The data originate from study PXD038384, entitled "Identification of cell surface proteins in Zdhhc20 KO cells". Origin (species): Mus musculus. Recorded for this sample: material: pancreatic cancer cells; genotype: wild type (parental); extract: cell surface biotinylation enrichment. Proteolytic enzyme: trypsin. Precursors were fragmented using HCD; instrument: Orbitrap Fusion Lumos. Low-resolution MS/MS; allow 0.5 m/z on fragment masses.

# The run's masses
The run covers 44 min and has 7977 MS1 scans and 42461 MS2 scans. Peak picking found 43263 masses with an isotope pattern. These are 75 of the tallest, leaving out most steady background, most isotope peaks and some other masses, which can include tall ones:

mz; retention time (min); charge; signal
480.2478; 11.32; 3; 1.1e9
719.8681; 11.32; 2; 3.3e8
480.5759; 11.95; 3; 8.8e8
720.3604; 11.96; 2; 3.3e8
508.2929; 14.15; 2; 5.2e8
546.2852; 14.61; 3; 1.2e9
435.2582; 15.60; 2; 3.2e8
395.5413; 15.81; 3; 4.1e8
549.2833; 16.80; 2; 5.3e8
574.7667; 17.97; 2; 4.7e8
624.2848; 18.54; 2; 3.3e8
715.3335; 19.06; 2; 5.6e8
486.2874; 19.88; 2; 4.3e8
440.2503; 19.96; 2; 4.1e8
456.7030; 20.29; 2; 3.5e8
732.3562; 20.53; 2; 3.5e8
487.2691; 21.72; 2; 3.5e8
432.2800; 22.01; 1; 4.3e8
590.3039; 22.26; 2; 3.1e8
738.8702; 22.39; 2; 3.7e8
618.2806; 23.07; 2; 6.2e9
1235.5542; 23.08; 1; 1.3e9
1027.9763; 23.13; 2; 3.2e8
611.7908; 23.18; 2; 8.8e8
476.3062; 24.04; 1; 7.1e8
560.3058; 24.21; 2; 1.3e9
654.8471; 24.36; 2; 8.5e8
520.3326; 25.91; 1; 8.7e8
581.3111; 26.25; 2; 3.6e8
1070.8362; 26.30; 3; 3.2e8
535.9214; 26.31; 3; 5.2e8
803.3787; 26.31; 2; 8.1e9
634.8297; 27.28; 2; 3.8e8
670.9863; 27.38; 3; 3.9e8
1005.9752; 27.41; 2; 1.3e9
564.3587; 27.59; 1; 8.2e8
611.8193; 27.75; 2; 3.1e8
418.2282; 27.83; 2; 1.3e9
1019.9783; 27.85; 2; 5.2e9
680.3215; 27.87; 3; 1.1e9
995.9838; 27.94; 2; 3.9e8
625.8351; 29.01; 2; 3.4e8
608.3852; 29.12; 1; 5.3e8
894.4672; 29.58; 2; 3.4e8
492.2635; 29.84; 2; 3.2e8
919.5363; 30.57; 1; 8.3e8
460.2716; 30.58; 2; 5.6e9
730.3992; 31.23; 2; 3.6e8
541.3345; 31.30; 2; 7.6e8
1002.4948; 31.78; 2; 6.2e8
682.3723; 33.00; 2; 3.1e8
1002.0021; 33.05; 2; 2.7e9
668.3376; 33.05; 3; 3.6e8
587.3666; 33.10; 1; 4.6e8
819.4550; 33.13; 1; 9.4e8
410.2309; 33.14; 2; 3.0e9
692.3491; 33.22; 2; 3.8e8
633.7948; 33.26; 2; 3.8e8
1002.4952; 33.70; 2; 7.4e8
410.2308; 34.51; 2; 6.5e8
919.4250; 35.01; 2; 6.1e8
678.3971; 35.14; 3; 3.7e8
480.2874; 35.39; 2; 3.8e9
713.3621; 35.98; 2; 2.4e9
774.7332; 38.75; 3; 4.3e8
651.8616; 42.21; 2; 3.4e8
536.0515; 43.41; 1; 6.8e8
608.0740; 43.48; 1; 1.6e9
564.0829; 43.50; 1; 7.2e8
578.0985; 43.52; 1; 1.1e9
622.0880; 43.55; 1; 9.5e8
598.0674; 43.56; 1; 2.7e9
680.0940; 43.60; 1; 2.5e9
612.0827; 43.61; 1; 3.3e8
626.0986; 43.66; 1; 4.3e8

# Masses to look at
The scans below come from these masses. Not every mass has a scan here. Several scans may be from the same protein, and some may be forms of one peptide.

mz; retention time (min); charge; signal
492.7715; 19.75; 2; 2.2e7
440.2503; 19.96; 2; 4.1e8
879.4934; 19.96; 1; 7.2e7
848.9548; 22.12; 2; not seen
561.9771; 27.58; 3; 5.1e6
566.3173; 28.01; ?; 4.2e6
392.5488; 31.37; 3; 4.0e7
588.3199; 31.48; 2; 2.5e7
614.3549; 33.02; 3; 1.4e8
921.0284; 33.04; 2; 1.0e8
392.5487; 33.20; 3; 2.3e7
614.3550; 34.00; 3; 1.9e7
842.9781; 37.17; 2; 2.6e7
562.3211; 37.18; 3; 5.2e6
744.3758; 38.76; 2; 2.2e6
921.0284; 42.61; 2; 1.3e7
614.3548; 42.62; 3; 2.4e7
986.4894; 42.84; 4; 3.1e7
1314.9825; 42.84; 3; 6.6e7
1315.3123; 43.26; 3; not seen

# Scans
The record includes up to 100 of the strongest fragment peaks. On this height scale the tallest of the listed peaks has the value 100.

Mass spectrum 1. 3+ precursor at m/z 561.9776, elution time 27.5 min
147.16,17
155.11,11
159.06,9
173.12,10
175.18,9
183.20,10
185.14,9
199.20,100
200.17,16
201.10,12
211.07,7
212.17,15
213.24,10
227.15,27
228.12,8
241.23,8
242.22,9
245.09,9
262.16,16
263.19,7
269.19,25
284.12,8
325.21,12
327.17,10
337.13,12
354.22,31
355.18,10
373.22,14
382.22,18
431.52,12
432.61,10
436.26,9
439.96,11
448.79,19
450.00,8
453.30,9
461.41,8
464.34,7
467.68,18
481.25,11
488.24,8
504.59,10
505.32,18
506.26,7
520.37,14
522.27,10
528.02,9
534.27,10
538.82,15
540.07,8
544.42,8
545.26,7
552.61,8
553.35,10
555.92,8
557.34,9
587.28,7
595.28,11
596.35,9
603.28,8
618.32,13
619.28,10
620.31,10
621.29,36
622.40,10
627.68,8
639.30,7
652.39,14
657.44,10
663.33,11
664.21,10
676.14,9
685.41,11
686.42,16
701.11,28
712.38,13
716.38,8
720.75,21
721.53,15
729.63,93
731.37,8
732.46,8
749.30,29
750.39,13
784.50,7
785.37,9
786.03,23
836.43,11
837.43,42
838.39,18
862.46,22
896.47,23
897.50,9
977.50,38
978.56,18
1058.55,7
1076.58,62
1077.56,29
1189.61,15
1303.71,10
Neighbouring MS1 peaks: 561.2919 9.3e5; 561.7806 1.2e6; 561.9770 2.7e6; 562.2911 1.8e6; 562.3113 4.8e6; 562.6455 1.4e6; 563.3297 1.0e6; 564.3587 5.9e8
Sequence: LLGPNIVDLKTEEDK - 99%
From: Mesothelin (Msln, Q61468)
Peaks accounted for:
y(1)	147.16
y(2)	262.16
y(4)	520.37
y(5)	621.29
y(6)	749.30
y(7)	862.46
y(8)	977.50
y(9)	1076.58
y(9)++	538.82
y(10)	1189.61
y(10)++	595.28
y(11)	1303.71
y(11)++	652.39
y(12)++	701.11
y(13)++	729.63
y(14)++	786.03
b(2)	227.15
b(3)	284.12
b(7)++	354.22
b(13)++	712.38
y(2)-NH3	245.09
y(3)-H2O	373.22
y(5)-H2O	603.28
y(6)-H2O	731.37
y(9)-H2O	1058.55
a(2)	199.20
y(5) isotope	622.40
y(6) isotope	750.39
y(8) isotope	978.56
y(9) isotope	1077.56

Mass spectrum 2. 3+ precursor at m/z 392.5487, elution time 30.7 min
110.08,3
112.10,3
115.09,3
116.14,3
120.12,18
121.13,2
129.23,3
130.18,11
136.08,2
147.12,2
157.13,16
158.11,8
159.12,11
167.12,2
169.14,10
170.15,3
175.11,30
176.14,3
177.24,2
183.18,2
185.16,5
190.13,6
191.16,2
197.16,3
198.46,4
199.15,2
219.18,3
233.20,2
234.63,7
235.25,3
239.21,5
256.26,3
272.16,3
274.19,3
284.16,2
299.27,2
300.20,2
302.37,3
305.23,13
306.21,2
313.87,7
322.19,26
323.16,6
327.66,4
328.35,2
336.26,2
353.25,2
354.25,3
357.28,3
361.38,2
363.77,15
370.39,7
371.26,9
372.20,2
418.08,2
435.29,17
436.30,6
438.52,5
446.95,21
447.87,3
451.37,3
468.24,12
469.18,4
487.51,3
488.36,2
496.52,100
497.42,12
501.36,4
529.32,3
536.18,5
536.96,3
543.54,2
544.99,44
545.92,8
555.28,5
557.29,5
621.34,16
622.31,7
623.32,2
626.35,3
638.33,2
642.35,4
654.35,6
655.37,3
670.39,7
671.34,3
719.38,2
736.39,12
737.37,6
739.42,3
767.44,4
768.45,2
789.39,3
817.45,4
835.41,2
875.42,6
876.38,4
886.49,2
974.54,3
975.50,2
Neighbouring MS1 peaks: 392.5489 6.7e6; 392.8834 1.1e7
Sequence: SPVRDWLFR - 99%
From: Mesothelin (Msln, Q61468)
Peaks accounted for:
y(1)	175.11
y(2)	322.19
y(3)	435.29
y(4)	621.34
y(5)	736.39
y(6)++	446.95
y(7)++	496.52
y(8)++	544.99
y(8)+++	363.77
b(2)	185.16
b(3)	284.16
b(5)	555.28
b(6)++	371.26
y(2)-NH3	305.23
b(2)-H2O	167.12
a(2) or y(1)-H2O	157.13
imm(F)	120.12
imm(W)	159.12
y(3) isotope	436.30
y(4) isotope	622.31
y(5) isotope	737.37

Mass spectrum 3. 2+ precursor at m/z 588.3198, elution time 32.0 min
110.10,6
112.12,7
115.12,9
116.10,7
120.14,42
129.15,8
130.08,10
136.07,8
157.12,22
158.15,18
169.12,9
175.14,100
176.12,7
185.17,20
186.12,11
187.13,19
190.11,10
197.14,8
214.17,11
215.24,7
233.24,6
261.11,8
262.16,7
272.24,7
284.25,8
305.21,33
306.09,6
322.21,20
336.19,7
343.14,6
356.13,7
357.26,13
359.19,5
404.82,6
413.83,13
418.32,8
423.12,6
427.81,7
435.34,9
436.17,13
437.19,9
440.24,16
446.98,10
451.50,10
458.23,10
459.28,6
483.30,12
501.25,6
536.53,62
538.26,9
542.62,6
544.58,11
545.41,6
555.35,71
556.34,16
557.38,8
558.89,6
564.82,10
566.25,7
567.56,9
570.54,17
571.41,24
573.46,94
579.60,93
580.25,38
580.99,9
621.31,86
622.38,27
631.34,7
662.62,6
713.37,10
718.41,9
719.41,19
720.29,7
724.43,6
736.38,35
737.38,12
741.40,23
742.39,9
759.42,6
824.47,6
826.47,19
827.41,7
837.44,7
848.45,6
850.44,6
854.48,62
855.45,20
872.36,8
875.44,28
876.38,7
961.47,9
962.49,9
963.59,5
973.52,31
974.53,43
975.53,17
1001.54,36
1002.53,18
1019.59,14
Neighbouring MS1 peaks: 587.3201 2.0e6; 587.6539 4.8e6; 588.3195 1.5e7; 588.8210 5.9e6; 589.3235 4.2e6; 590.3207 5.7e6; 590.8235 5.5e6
Same neutral mass as scan 2, in a different charge state. Shared peaks include scan 2's b(3), b(5), y(1), y(2), y(3), y(4), y(5) and y(6)++.
Sequence: SPVRDWLFR - 99%
From: Mesothelin (Msln, Q61468)
Peaks accounted for:
y(1)	175.14
y(2)	322.21
y(3)	435.34
y(4)	621.31
y(5)	736.38
y(6)++	446.98
b(2)	185.17
b(3)	284.25
b(4)	440.24
b(5)	555.35
b(6)	741.40
b(7)	854.48
b(8)	1001.54
y(2)-NH3	305.21
y(5)-H2O	718.41
y(5)-NH3	719.41
y(6)-NH3	875.44
y(7)-NH3	974.53
b(5)-NH3	538.26
b(6)-NH3	724.43
b(7)-NH3	837.44
a(6)	713.37
a(7)	826.47
a(2) or y(1)-H2O	157.12
precursor-H2O++	579.60
imm(F)	120.14
b(5) isotope	556.34
y(4) isotope	622.38
y(5)-NH3 isotope	720.29
y(5) isotope	737.38
b(6) isotope	742.39
b(7) isotope	855.45
y(6)-NH3 isotope	876.38
y(7)-NH3 isotope	975.53
b(8) isotope	1002.53

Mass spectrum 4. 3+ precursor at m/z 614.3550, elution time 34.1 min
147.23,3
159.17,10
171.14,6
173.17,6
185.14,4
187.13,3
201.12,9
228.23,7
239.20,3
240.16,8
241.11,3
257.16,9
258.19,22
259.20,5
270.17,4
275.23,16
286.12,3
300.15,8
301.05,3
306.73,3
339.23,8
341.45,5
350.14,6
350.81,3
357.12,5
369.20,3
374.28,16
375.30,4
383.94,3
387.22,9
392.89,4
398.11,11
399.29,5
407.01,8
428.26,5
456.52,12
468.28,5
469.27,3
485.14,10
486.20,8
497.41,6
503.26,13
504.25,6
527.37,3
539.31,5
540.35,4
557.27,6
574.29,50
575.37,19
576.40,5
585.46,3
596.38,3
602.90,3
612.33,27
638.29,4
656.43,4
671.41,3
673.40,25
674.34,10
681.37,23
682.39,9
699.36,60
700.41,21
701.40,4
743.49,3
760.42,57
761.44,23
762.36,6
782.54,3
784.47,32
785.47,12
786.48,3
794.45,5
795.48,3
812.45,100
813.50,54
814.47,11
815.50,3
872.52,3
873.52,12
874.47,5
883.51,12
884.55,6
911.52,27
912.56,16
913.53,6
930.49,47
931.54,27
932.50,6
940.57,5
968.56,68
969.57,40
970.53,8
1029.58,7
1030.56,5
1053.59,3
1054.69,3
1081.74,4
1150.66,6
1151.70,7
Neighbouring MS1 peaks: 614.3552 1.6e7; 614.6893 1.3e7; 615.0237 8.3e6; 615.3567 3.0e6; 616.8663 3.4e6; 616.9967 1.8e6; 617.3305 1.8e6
Sequence: RLQVDSLVGLSVAEVQK - 99%
From: Mesothelin (Msln, Q61468)
Peaks accounted for:
y(1)	147.23
y(2)	275.23
y(3)	374.28
y(4)	503.26
y(5)	574.29
y(6)	673.40
y(7)	760.42
y(8)	873.52
y(9)	930.49
y(10)	1029.58
b(2)	270.17
b(3)	398.11
b(4)	497.41
b(5)	612.33
b(6)	699.36
b(7)	812.45
b(8)	911.52
b(8)++	456.52
b(9)	968.56
b(10)	1081.74
y(2)-H2O	257.16
y(2)-NH3	258.19
y(5)-NH3	557.27
b(6)-H2O	681.37
b(7)-H2O	794.45
b(11)-H2O	1150.66
b(9)++ or y(4)-H2O	485.14
y(3) isotope	375.30
y(4) isotope	504.25
y(5) isotope	575.37
y(6) isotope	674.34
b(6)-H2O isotope	682.39
b(6) isotope	700.41
y(7) isotope	761.44
b(7) isotope	813.50
y(8) isotope	874.47
b(8) isotope	912.56
y(9) isotope	931.54
b(9) isotope	969.57
y(10) isotope	1030.56

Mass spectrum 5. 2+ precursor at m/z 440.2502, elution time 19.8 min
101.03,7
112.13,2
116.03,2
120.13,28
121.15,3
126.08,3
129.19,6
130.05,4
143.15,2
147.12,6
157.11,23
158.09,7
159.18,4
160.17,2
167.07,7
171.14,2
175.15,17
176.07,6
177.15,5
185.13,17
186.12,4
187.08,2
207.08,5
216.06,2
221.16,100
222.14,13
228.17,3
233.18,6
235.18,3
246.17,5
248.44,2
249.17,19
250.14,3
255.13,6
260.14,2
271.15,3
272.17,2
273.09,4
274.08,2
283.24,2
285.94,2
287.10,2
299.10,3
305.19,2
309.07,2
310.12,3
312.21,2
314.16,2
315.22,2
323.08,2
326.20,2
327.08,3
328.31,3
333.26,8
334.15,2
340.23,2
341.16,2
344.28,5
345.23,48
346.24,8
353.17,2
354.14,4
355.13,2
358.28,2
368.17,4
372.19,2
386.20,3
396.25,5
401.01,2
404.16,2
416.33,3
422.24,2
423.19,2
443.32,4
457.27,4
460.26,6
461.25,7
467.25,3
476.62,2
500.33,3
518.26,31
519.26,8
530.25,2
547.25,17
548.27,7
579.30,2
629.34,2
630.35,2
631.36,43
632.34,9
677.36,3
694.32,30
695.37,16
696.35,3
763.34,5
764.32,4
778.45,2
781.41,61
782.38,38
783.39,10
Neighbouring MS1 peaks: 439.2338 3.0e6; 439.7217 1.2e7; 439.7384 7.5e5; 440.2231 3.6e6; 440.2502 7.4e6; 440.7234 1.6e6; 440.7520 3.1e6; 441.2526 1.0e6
Sequence: TFLGGASVK - 99%
From: Mesothelin (Msln, Q61468)
Peaks accounted for:
y(1)	147.12
y(2)	246.17
y(3)	333.26
y(5)	461.25
y(6)	518.26
y(7)	631.36
y(8)	778.45
b(2)	249.17
b(6)	547.25
y(2)-H2O	228.17
y(4)-H2O	386.20
y(5)-H2O	443.32
y(6)-H2O	500.33
b(3)-H2O	344.28
a(2)	221.16
imm(F)	120.13
y(6) isotope	519.26
b(6) isotope	548.27
y(7) isotope	632.34

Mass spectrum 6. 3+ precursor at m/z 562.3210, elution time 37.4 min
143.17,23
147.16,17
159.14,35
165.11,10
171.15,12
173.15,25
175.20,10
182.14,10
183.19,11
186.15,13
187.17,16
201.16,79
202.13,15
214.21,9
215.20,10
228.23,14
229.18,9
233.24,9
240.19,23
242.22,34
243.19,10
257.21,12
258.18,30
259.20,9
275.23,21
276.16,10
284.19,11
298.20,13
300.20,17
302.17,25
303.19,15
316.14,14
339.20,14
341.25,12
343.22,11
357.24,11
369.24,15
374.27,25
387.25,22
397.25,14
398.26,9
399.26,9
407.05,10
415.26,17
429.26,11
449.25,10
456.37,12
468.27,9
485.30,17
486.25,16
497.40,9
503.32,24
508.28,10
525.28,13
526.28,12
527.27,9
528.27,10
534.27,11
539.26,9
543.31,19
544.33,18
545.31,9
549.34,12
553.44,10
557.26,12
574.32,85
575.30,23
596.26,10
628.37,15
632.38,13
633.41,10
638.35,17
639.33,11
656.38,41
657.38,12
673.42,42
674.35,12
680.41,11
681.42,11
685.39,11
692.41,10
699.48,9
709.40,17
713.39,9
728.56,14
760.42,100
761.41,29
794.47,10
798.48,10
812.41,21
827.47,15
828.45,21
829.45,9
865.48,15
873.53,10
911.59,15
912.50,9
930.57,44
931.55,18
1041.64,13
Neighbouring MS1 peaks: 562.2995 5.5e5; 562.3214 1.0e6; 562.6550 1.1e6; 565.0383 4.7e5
Relative to scan 4, this peptide measures about 156.10 Da lighter. Recurring here: scan 4's y(2), y(3), y(4), y(5), y(6), y(7), y(8) and y(9). Shifted by that mass: that scan's b(3) to 242.22 (b(2) here), b(4) to 341.25 (b(3) here), b(5) to 456.37 (b(4) here), b(6) to 543.31 (b(5) here), b(9) to 812.41 (b(8) here).
Sequence: LQVDSLVGLSVAEVQK - 99%
From: Mesothelin (Msln, Q61468)
Peaks accounted for:
y(1)	147.16
y(2)	275.23
y(3)	374.27
y(4)	503.32
y(5)	574.32
y(6)	673.42
y(7)	760.42
y(8)	873.53
y(9)	930.57
b(2)	242.22
b(3)	341.25
b(4)	456.37
b(5)	543.31
b(8)	812.41
y(2)-H2O	257.21
y(2)-NH3	258.18
y(3)-NH3	357.24
y(4)-H2O	485.30
b(5)-H2O	525.28
b(6)-H2O	638.35
a(2)	214.21
b(6) or b(13)++	656.38
y(5) isotope	575.30
y(6) isotope	674.35
y(7) isotope	761.41
y(9) isotope	931.55

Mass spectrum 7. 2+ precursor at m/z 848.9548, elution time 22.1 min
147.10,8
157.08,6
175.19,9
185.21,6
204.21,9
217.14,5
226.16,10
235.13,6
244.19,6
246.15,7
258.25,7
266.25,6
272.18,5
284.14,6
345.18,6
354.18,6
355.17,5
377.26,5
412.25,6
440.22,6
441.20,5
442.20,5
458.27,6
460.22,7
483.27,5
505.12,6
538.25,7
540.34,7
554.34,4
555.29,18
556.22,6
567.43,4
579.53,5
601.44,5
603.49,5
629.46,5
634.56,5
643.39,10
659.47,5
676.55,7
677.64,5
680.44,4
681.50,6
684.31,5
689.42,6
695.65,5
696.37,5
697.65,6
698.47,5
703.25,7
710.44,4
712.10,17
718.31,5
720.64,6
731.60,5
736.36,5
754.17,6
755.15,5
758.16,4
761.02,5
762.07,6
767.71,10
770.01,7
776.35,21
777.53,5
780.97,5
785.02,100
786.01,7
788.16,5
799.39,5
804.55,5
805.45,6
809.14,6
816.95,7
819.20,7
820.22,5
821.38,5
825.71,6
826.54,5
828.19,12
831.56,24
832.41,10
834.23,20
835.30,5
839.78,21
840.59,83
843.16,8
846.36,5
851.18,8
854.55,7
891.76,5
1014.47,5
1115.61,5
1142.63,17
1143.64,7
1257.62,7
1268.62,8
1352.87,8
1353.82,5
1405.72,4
Relative to scan 3, the neutral mass is about 521.27 Da heavier. Shared peaks include scan 3's b(2), b(3), b(4), b(5) and b(7). Shifted by that mass: that scan's y(1) to 696.37 (y(5) here), y(4) to 1142.63 (y(8) here), y(5) to 1257.62 (y(9) here).
Sequence: SPVRDWLFRQHQK - 99%
From: Mesothelin (Msln, Q61468)
Peaks accounted for:
y(1)	147.10
y(4)	540.34
y(5)	696.37
y(8)	1142.63
y(9)	1257.62
y(12)++	805.45
b(2)	185.21
b(3)	284.14
b(4)	440.22
b(5)	555.29
b(7)	854.55
b(10)++	643.39
b(11)++	712.10
b(3)-H2O	266.25
b(5)-NH3	538.25
b(10)-NH3	1268.62
b(11)-NH3	1405.72
a(2)	157.08
precursor-H2O++	839.78
b(5) isotope	556.22
y(8) isotope	1143.64

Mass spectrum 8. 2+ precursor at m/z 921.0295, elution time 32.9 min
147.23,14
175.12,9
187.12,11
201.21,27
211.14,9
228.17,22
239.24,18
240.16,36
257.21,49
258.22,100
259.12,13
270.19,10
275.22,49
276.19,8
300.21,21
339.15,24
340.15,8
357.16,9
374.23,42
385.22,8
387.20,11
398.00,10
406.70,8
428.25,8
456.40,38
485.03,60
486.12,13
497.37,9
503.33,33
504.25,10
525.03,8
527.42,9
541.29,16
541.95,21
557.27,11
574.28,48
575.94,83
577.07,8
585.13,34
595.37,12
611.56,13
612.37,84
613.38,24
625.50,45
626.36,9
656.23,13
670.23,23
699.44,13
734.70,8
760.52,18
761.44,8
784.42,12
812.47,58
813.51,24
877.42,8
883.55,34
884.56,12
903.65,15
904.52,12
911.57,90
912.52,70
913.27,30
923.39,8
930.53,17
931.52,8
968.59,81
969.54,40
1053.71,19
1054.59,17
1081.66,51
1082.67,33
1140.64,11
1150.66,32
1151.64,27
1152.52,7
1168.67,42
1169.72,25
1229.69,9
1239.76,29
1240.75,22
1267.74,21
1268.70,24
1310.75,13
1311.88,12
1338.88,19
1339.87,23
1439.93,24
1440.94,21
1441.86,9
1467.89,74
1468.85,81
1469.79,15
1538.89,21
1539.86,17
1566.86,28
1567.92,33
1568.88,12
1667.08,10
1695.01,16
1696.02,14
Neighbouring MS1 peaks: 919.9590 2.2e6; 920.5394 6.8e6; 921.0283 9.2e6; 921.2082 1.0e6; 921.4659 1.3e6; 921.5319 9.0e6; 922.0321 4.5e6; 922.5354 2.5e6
Same neutral mass as scan 4, at another charge. Shared peaks include that scan's b(10), y(1), y(2), y(3), y(4), y(5), y(7) and y(9).
Sequence: RLQVDSLVGLSVAEVQK - 99%
From: Mesothelin (Msln, Q61468)
Peaks accounted for:
y(1)	147.23
y(2)	275.22
y(3)	374.23
y(4)	503.33
y(5)	574.28
y(7)	760.52
y(9)	930.53
y(12)	1229.69
b(2)	270.19
b(4)	497.37
b(5)	612.37
b(6)	699.44
b(7)	812.47
b(8)	911.57
b(8)++	456.40
b(9)	968.59
b(9)++	485.03
b(10)	1081.66
b(11)	1168.67
b(11)++	585.13
b(12)	1267.74
b(13)	1338.88
b(14)	1467.89
b(14)++	734.70
b(15)	1566.86
b(16)	1695.01
y(2)-H2O	257.21
y(2)-NH3	258.22
b(5)-NH3	595.37
b(11)-H2O	1150.66
a(10)	1053.71
a(12)	1239.76
a(15)	1538.89
y(4) isotope	504.25
b(5) isotope	613.38
y(7) isotope	761.44
b(7) isotope	813.51
y(9) isotope	931.52
b(9) isotope	969.54
b(10) isotope	1082.67
b(11) isotope	1169.72
b(14) isotope	1468.85
b(15) isotope	1567.92
b(16) isotope	1696.02

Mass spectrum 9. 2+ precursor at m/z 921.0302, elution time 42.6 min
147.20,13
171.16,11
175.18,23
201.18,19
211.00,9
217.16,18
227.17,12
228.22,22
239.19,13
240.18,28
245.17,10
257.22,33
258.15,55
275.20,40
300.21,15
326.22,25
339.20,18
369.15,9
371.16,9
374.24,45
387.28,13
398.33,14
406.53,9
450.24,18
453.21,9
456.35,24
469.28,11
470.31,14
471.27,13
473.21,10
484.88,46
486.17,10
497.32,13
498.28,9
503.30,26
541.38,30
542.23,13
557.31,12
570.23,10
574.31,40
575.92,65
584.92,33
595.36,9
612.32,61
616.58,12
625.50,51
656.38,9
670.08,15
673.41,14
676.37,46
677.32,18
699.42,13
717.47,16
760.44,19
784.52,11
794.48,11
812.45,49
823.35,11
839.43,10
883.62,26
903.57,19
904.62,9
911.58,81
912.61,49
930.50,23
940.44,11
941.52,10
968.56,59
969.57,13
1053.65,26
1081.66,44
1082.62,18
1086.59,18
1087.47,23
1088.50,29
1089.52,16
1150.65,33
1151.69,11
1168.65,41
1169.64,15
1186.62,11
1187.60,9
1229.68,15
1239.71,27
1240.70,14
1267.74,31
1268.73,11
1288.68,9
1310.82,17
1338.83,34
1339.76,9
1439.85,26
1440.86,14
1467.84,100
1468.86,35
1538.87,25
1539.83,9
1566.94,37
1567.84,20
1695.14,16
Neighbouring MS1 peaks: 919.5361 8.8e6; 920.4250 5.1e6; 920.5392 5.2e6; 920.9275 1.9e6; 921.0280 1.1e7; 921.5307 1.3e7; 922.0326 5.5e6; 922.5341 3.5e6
Same precursor as scan 8, but 10 min later. Shared peaks include scan 8's y(1), y(2), y(3), y(4), y(5), y(7), y(9) and y(12).
Sequence: RLQVDSLVGLSVAEVQK - 99%
From: Mesothelin (Msln, Q61468)
Peaks accounted for:
y(1)	147.20
y(2)	275.20
y(3)	374.24
y(4)	503.30
y(5)	574.31
y(6)	673.41
y(7)	760.44
y(9)	930.50
y(12)	1229.68
b(3)	398.33
b(4)	497.32
b(5)	612.32
b(6)	699.42
b(7)	812.45
b(8)	911.58
b(9)	968.56
b(9)++	484.88
b(10)	1081.66
b(10)++	541.38
b(11)	1168.65
b(11)++	584.92
b(12)	1267.74
b(13)	1338.83
b(13)++	670.08
b(14)	1467.84
b(15)	1566.94
y(2)-H2O	257.22
y(2)-NH3	258.15
y(5)-NH3	557.31
y(6)-NH3	656.38
b(5)-NH3	595.36
b(7)-H2O	794.48
b(11)-H2O	1150.65
a(4)	469.28
a(7)	784.52
a(10)	1053.65
a(12)	1239.71
a(13)	1310.82
a(14)	1439.85
a(15)	1538.87
b(9) isotope	969.57
b(10) isotope	1082.62
b(11) isotope	1169.64
b(12) isotope	1268.73
b(13) isotope	1339.76
b(14) isotope	1468.86
b(15) isotope	1567.84

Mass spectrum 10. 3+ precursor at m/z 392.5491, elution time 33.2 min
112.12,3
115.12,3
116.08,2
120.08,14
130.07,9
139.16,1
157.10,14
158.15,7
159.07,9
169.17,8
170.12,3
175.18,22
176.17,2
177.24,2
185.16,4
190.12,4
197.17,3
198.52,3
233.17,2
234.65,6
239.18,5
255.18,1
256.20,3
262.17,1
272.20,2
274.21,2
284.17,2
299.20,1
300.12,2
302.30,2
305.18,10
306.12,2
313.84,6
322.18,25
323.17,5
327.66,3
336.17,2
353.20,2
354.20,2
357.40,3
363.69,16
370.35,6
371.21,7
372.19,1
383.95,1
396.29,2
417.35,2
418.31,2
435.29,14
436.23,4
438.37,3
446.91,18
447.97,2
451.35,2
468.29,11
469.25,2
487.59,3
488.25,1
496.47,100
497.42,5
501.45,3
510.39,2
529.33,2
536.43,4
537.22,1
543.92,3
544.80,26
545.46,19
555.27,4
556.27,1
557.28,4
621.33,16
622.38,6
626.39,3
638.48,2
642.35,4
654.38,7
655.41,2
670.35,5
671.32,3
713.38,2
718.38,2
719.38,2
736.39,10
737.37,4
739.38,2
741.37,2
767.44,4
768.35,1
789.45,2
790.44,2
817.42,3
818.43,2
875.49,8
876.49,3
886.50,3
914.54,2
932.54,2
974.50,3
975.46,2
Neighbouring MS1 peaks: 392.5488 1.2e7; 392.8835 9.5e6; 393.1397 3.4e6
The same neutral mass as scan 3, at another charge. Shared peaks include scan 3's b(2), b(5), y(1), y(2), y(3), y(4), y(5) and y(6)++.
Sequence: SPVRDWLFR - 99%
From: Mesothelin (Msln, Q61468)
Peaks accounted for:
y(1)	175.18
y(2)	322.18
y(3)	435.29
y(4)	621.33
y(5)	736.39
y(6)++	446.91
y(7)++	496.47
y(8)++	544.80
y(8)+++	363.69
b(2)	185.16
b(5)	555.27
b(6)++	371.21
b(8)++	501.45
y(2)-NH3	305.18
a(3)	256.20
a(2) or y(1)-H2O	157.10
imm(F)	120.08
imm(W)	159.07
y(3) isotope	436.23
b(5) isotope	556.27
y(4) isotope	622.38
y(5) isotope	737.37

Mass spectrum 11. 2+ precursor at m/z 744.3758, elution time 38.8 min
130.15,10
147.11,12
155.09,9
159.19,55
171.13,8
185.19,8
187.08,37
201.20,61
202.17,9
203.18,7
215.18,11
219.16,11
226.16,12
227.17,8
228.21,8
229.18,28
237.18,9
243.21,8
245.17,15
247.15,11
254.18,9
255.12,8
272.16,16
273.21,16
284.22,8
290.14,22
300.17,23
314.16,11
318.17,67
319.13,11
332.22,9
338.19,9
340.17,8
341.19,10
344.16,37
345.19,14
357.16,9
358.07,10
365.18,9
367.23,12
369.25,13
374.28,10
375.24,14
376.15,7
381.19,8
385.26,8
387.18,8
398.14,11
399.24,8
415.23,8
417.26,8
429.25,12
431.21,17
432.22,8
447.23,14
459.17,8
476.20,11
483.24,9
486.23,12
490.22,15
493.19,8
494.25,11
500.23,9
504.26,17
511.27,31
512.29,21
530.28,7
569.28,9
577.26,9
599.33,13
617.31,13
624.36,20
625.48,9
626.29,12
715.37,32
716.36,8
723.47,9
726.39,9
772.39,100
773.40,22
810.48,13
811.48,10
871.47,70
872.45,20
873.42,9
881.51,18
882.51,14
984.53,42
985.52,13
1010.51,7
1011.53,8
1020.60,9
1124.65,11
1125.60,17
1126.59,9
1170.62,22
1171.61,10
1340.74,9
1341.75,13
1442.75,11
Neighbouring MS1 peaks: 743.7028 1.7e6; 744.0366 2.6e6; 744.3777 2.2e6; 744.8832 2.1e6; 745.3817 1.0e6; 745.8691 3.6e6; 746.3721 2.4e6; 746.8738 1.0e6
Sequence: SVMWLVGPQDLDK - 90%
From: Mesothelin (Msln, Q61468)
Peaks accounted for:
y(1)	147.11
y(3)	375.24
y(4)	490.22
y(6)	715.37
y(7)	772.39
y(8)	871.47
y(9)	984.53
y(10)	1170.62
b(2)	187.08
b(3)	318.17
b(4)	504.26
b(5)	617.31
b(6)	716.36
b(12)	1341.75
b(3)-H2O	300.17
b(4)-H2O	486.23
b(5)-H2O	599.33
a(3)	290.14
a(4)	476.20
y(8) isotope	872.45
y(9) isotope	985.52
y(10) isotope	1171.61

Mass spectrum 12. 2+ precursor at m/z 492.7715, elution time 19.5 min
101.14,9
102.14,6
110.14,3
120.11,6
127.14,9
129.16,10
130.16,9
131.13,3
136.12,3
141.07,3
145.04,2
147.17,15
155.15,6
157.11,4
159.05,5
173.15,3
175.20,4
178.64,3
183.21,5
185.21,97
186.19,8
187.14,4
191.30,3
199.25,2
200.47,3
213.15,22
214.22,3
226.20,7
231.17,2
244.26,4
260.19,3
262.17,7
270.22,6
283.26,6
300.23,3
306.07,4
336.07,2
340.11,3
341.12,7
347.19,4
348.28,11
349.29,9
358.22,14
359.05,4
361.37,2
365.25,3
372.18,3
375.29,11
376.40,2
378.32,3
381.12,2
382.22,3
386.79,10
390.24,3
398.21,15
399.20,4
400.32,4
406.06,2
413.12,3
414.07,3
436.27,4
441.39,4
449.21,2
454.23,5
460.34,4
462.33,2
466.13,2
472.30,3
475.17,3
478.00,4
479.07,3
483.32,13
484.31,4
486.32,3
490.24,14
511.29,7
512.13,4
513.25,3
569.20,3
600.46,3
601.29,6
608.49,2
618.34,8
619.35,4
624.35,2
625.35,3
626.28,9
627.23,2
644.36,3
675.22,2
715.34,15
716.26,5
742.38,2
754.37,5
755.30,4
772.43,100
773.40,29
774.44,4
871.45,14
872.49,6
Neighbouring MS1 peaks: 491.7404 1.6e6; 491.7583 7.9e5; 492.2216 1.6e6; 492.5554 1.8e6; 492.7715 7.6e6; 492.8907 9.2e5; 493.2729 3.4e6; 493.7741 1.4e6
Relative to scan 11, the neutral mass is about 503.21 Da lighter. The peaks in common include scan 11's y(1), y(3), y(4), y(6), y(7) and y(8). Shifted by that mass: scan 11's b(6) to 213.15 (b(2) here).
Sequence: LVGPQDLDK - 99%
From: Mesothelin (Msln, Q61468)
Peaks accounted for:
y(1)	147.17
y(2)	262.17
y(3)	375.29
y(4)	490.24
y(5)	618.34
y(6)	715.34
y(7)	772.43
y(7)++	386.79
y(8)	871.45
b(2)	213.15
b(3)	270.22
y(1)-H2O	129.16
y(4)-H2O	472.30
y(5)-NH3	601.29
y(7)-H2O	754.37
a(2)	185.21
y(3)-NH3 or y(6)++	358.22
y(3) isotope	376.40
y(5) isotope	619.35
y(6) isotope	716.26
y(7) isotope	773.40
y(8) isotope	872.49

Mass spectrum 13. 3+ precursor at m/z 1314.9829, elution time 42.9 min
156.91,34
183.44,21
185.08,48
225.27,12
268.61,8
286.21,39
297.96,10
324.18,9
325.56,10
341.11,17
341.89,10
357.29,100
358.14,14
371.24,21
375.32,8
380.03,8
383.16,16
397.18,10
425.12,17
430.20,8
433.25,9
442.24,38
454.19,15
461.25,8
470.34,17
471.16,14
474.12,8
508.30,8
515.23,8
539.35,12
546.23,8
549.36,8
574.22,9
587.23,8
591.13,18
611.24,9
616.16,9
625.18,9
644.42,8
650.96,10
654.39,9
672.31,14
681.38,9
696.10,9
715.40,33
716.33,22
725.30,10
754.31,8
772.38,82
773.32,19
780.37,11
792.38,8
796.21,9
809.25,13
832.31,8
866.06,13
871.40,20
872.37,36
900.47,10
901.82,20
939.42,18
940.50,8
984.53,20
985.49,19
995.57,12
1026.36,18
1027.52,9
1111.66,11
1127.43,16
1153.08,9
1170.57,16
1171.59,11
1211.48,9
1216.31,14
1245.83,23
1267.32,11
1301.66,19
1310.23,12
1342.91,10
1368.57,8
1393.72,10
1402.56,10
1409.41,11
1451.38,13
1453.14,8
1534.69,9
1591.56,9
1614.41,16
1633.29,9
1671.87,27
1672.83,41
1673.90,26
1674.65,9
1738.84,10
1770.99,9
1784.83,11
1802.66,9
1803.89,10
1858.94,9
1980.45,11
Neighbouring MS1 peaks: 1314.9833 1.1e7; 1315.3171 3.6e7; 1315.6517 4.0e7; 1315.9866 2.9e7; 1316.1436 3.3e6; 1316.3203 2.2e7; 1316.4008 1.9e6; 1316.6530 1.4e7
Compared with scan 11, this peptide measures about 2455.19 Da heavier. The peaks in common include that scan's y(3), y(6), y(7), y(8), y(9) and y(10).
Sequence: ALGDIPLSYLCDFSPQDLHSVPSSVMWLVGPQDLDK - 90%
From: Mesothelin (Msln, Q61468)
Peaks accounted for:
y(3)	375.32
y(6)	715.40
y(7)	772.38
y(8)	871.40
y(9)	984.53
y(10)	1170.57
y(11)	1301.66
y(15)	1671.87
y(16)	1770.99
b(2)	185.08
b(4)	357.29
b(5)	470.34
b(33)++	1784.83
y(7)-H2O	754.31
b(6)-H2O	549.36
a(5)	442.24
a(6)	539.35
b(4) isotope	358.14
y(7) isotope	773.32
y(10) isotope	1171.59

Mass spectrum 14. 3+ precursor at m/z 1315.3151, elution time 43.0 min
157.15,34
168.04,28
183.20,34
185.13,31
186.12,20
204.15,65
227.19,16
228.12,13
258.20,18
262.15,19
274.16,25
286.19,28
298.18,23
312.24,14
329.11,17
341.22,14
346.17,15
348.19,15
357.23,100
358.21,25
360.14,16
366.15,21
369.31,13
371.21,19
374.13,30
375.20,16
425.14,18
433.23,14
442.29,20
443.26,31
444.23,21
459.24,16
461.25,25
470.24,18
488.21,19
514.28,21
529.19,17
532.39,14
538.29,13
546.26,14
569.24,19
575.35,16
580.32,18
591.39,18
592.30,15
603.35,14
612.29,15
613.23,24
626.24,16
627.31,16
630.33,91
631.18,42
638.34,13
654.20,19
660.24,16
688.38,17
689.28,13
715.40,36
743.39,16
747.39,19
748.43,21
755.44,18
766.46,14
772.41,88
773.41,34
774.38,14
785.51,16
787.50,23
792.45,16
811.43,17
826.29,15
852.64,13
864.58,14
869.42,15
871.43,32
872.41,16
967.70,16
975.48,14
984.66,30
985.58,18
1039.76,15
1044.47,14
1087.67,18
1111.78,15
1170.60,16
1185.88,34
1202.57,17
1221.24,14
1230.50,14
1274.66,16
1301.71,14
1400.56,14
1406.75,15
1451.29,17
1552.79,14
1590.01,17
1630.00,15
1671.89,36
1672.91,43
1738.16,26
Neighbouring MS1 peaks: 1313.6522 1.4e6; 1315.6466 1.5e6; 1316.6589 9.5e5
Sequence: ALGDIPLSYLCDFSPQDLHSVPSSVMWLVGPQDLDK via the M+1 peak - 75%; alternatively ALGDIPLSYLCDFSPQ[+0.9840]DLHSVPSSVMWLVGPQDLDK - 10%
A deamidated peptide is hard to tell from a heavier isotope of the unmodified one.
From: Mesothelin (Msln, Q61468)
Peaks accounted for (first sequence):
y(2)	262.15
y(6)	715.40
y(7)	772.41
y(8)	871.43
y(9)	984.66
y(10)	1170.60
y(11)	1301.71
y(15)	1671.89
b(2)	185.13
b(4)	357.23
b(5)	470.24
y(7)-NH3	755.44
a(2)	157.15
a(5)	442.29
y(7) isotope	773.41
y(8) isotope	872.41
y(9) isotope	985.58
y(15) isotope	1672.91

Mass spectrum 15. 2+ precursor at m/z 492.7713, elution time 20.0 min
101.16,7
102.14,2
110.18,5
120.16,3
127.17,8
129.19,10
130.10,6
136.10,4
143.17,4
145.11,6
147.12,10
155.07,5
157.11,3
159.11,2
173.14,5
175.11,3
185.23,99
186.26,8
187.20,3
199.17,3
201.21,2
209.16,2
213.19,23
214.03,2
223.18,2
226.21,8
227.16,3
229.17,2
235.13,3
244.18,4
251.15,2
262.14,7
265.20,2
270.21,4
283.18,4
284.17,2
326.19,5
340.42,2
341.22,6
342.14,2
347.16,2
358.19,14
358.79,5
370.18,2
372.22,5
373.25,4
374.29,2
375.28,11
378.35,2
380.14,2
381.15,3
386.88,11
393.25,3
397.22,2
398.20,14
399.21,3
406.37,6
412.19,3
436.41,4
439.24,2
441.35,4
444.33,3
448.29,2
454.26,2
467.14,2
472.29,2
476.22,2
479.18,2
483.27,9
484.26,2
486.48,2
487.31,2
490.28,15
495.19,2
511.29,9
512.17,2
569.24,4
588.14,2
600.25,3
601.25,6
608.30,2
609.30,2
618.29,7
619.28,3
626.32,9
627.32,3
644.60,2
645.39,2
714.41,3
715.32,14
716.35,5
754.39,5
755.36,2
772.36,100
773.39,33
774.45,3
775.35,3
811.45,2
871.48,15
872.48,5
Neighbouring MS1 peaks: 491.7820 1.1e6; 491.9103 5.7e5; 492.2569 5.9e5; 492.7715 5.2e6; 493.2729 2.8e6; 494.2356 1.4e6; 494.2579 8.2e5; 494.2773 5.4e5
Same precursor as scan 12. The peaks in common include scan 12's y(2), y(3), y(4), y(5), y(6), y(7), y(7)++ and y(8).
Sequence: LVGPQDLDK - 99%
From: Mesothelin (Msln, Q61468)
Peaks accounted for:
y(1)	147.12
y(2)	262.14
y(3)	375.28
y(4)	490.28
y(5)	618.29
y(6)	715.32
y(7)	772.36
y(7)++	386.88
y(8)	871.48
b(2)	213.19
b(3)	270.21
y(1)-H2O	129.19
y(2)-H2O	244.18
y(4)-H2O	472.29
y(5)-NH3	601.25
y(7)-H2O	754.39
a(2)	185.23
y(3)-NH3 or y(6)++	358.19
y(5) isotope	619.28
y(6) isotope	716.35
y(7) isotope	773.39
y(8) isotope	872.48

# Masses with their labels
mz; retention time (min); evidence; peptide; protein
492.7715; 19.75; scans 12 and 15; LVGPQDLDK; Msln
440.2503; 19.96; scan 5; TFLGGASVK; Msln
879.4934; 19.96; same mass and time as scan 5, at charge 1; TFLGGASVK; Msln
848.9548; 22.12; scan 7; SPVRDWLFRQHQK; Msln
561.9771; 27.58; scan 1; LLGPNIVDLKTEEDK; Msln
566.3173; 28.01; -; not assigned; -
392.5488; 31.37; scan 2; SPVRDWLFR; Msln
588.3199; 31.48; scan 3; SPVRDWLFR; Msln
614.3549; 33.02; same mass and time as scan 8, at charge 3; RLQVDSLVGLSVAEVQK; Msln
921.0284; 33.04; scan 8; RLQVDSLVGLSVAEVQK; Msln
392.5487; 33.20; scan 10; SPVRDWLFR; Msln
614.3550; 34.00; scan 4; RLQVDSLVGLSVAEVQK; Msln
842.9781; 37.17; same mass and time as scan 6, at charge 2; LQVDSLVGLSVAEVQK; Msln
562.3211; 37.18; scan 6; LQVDSLVGLSVAEVQK; Msln
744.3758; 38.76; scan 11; SVMWLVGPQDLDK; Msln
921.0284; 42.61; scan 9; RLQVDSLVGLSVAEVQK; Msln
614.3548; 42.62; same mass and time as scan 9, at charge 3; RLQVDSLVGLSVAEVQK; Msln
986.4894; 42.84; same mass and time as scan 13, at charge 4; ALGDIPLSYLCDFSPQDLHSVPSSVMWLVGPQDLDK; Msln
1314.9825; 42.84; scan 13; ALGDIPLSYLCDFSPQDLHSVPSSVMWLVGPQDLDK; Msln
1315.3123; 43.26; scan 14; ALGDIPLSYLCDFSPQDLHSVPSSVMWLVGPQDLDK via the M+1 peak (uncertain); Msln

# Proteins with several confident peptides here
- Scans 1, 2, 3, 4, 5, 6, 7, 8, 9, 10, 11, 12, 13, 14 and 15: 9 peptides of Mesothelin (Msln, Q61468). These scans cover residues 434-469, 500-508 and 527-571 of its 625 residues.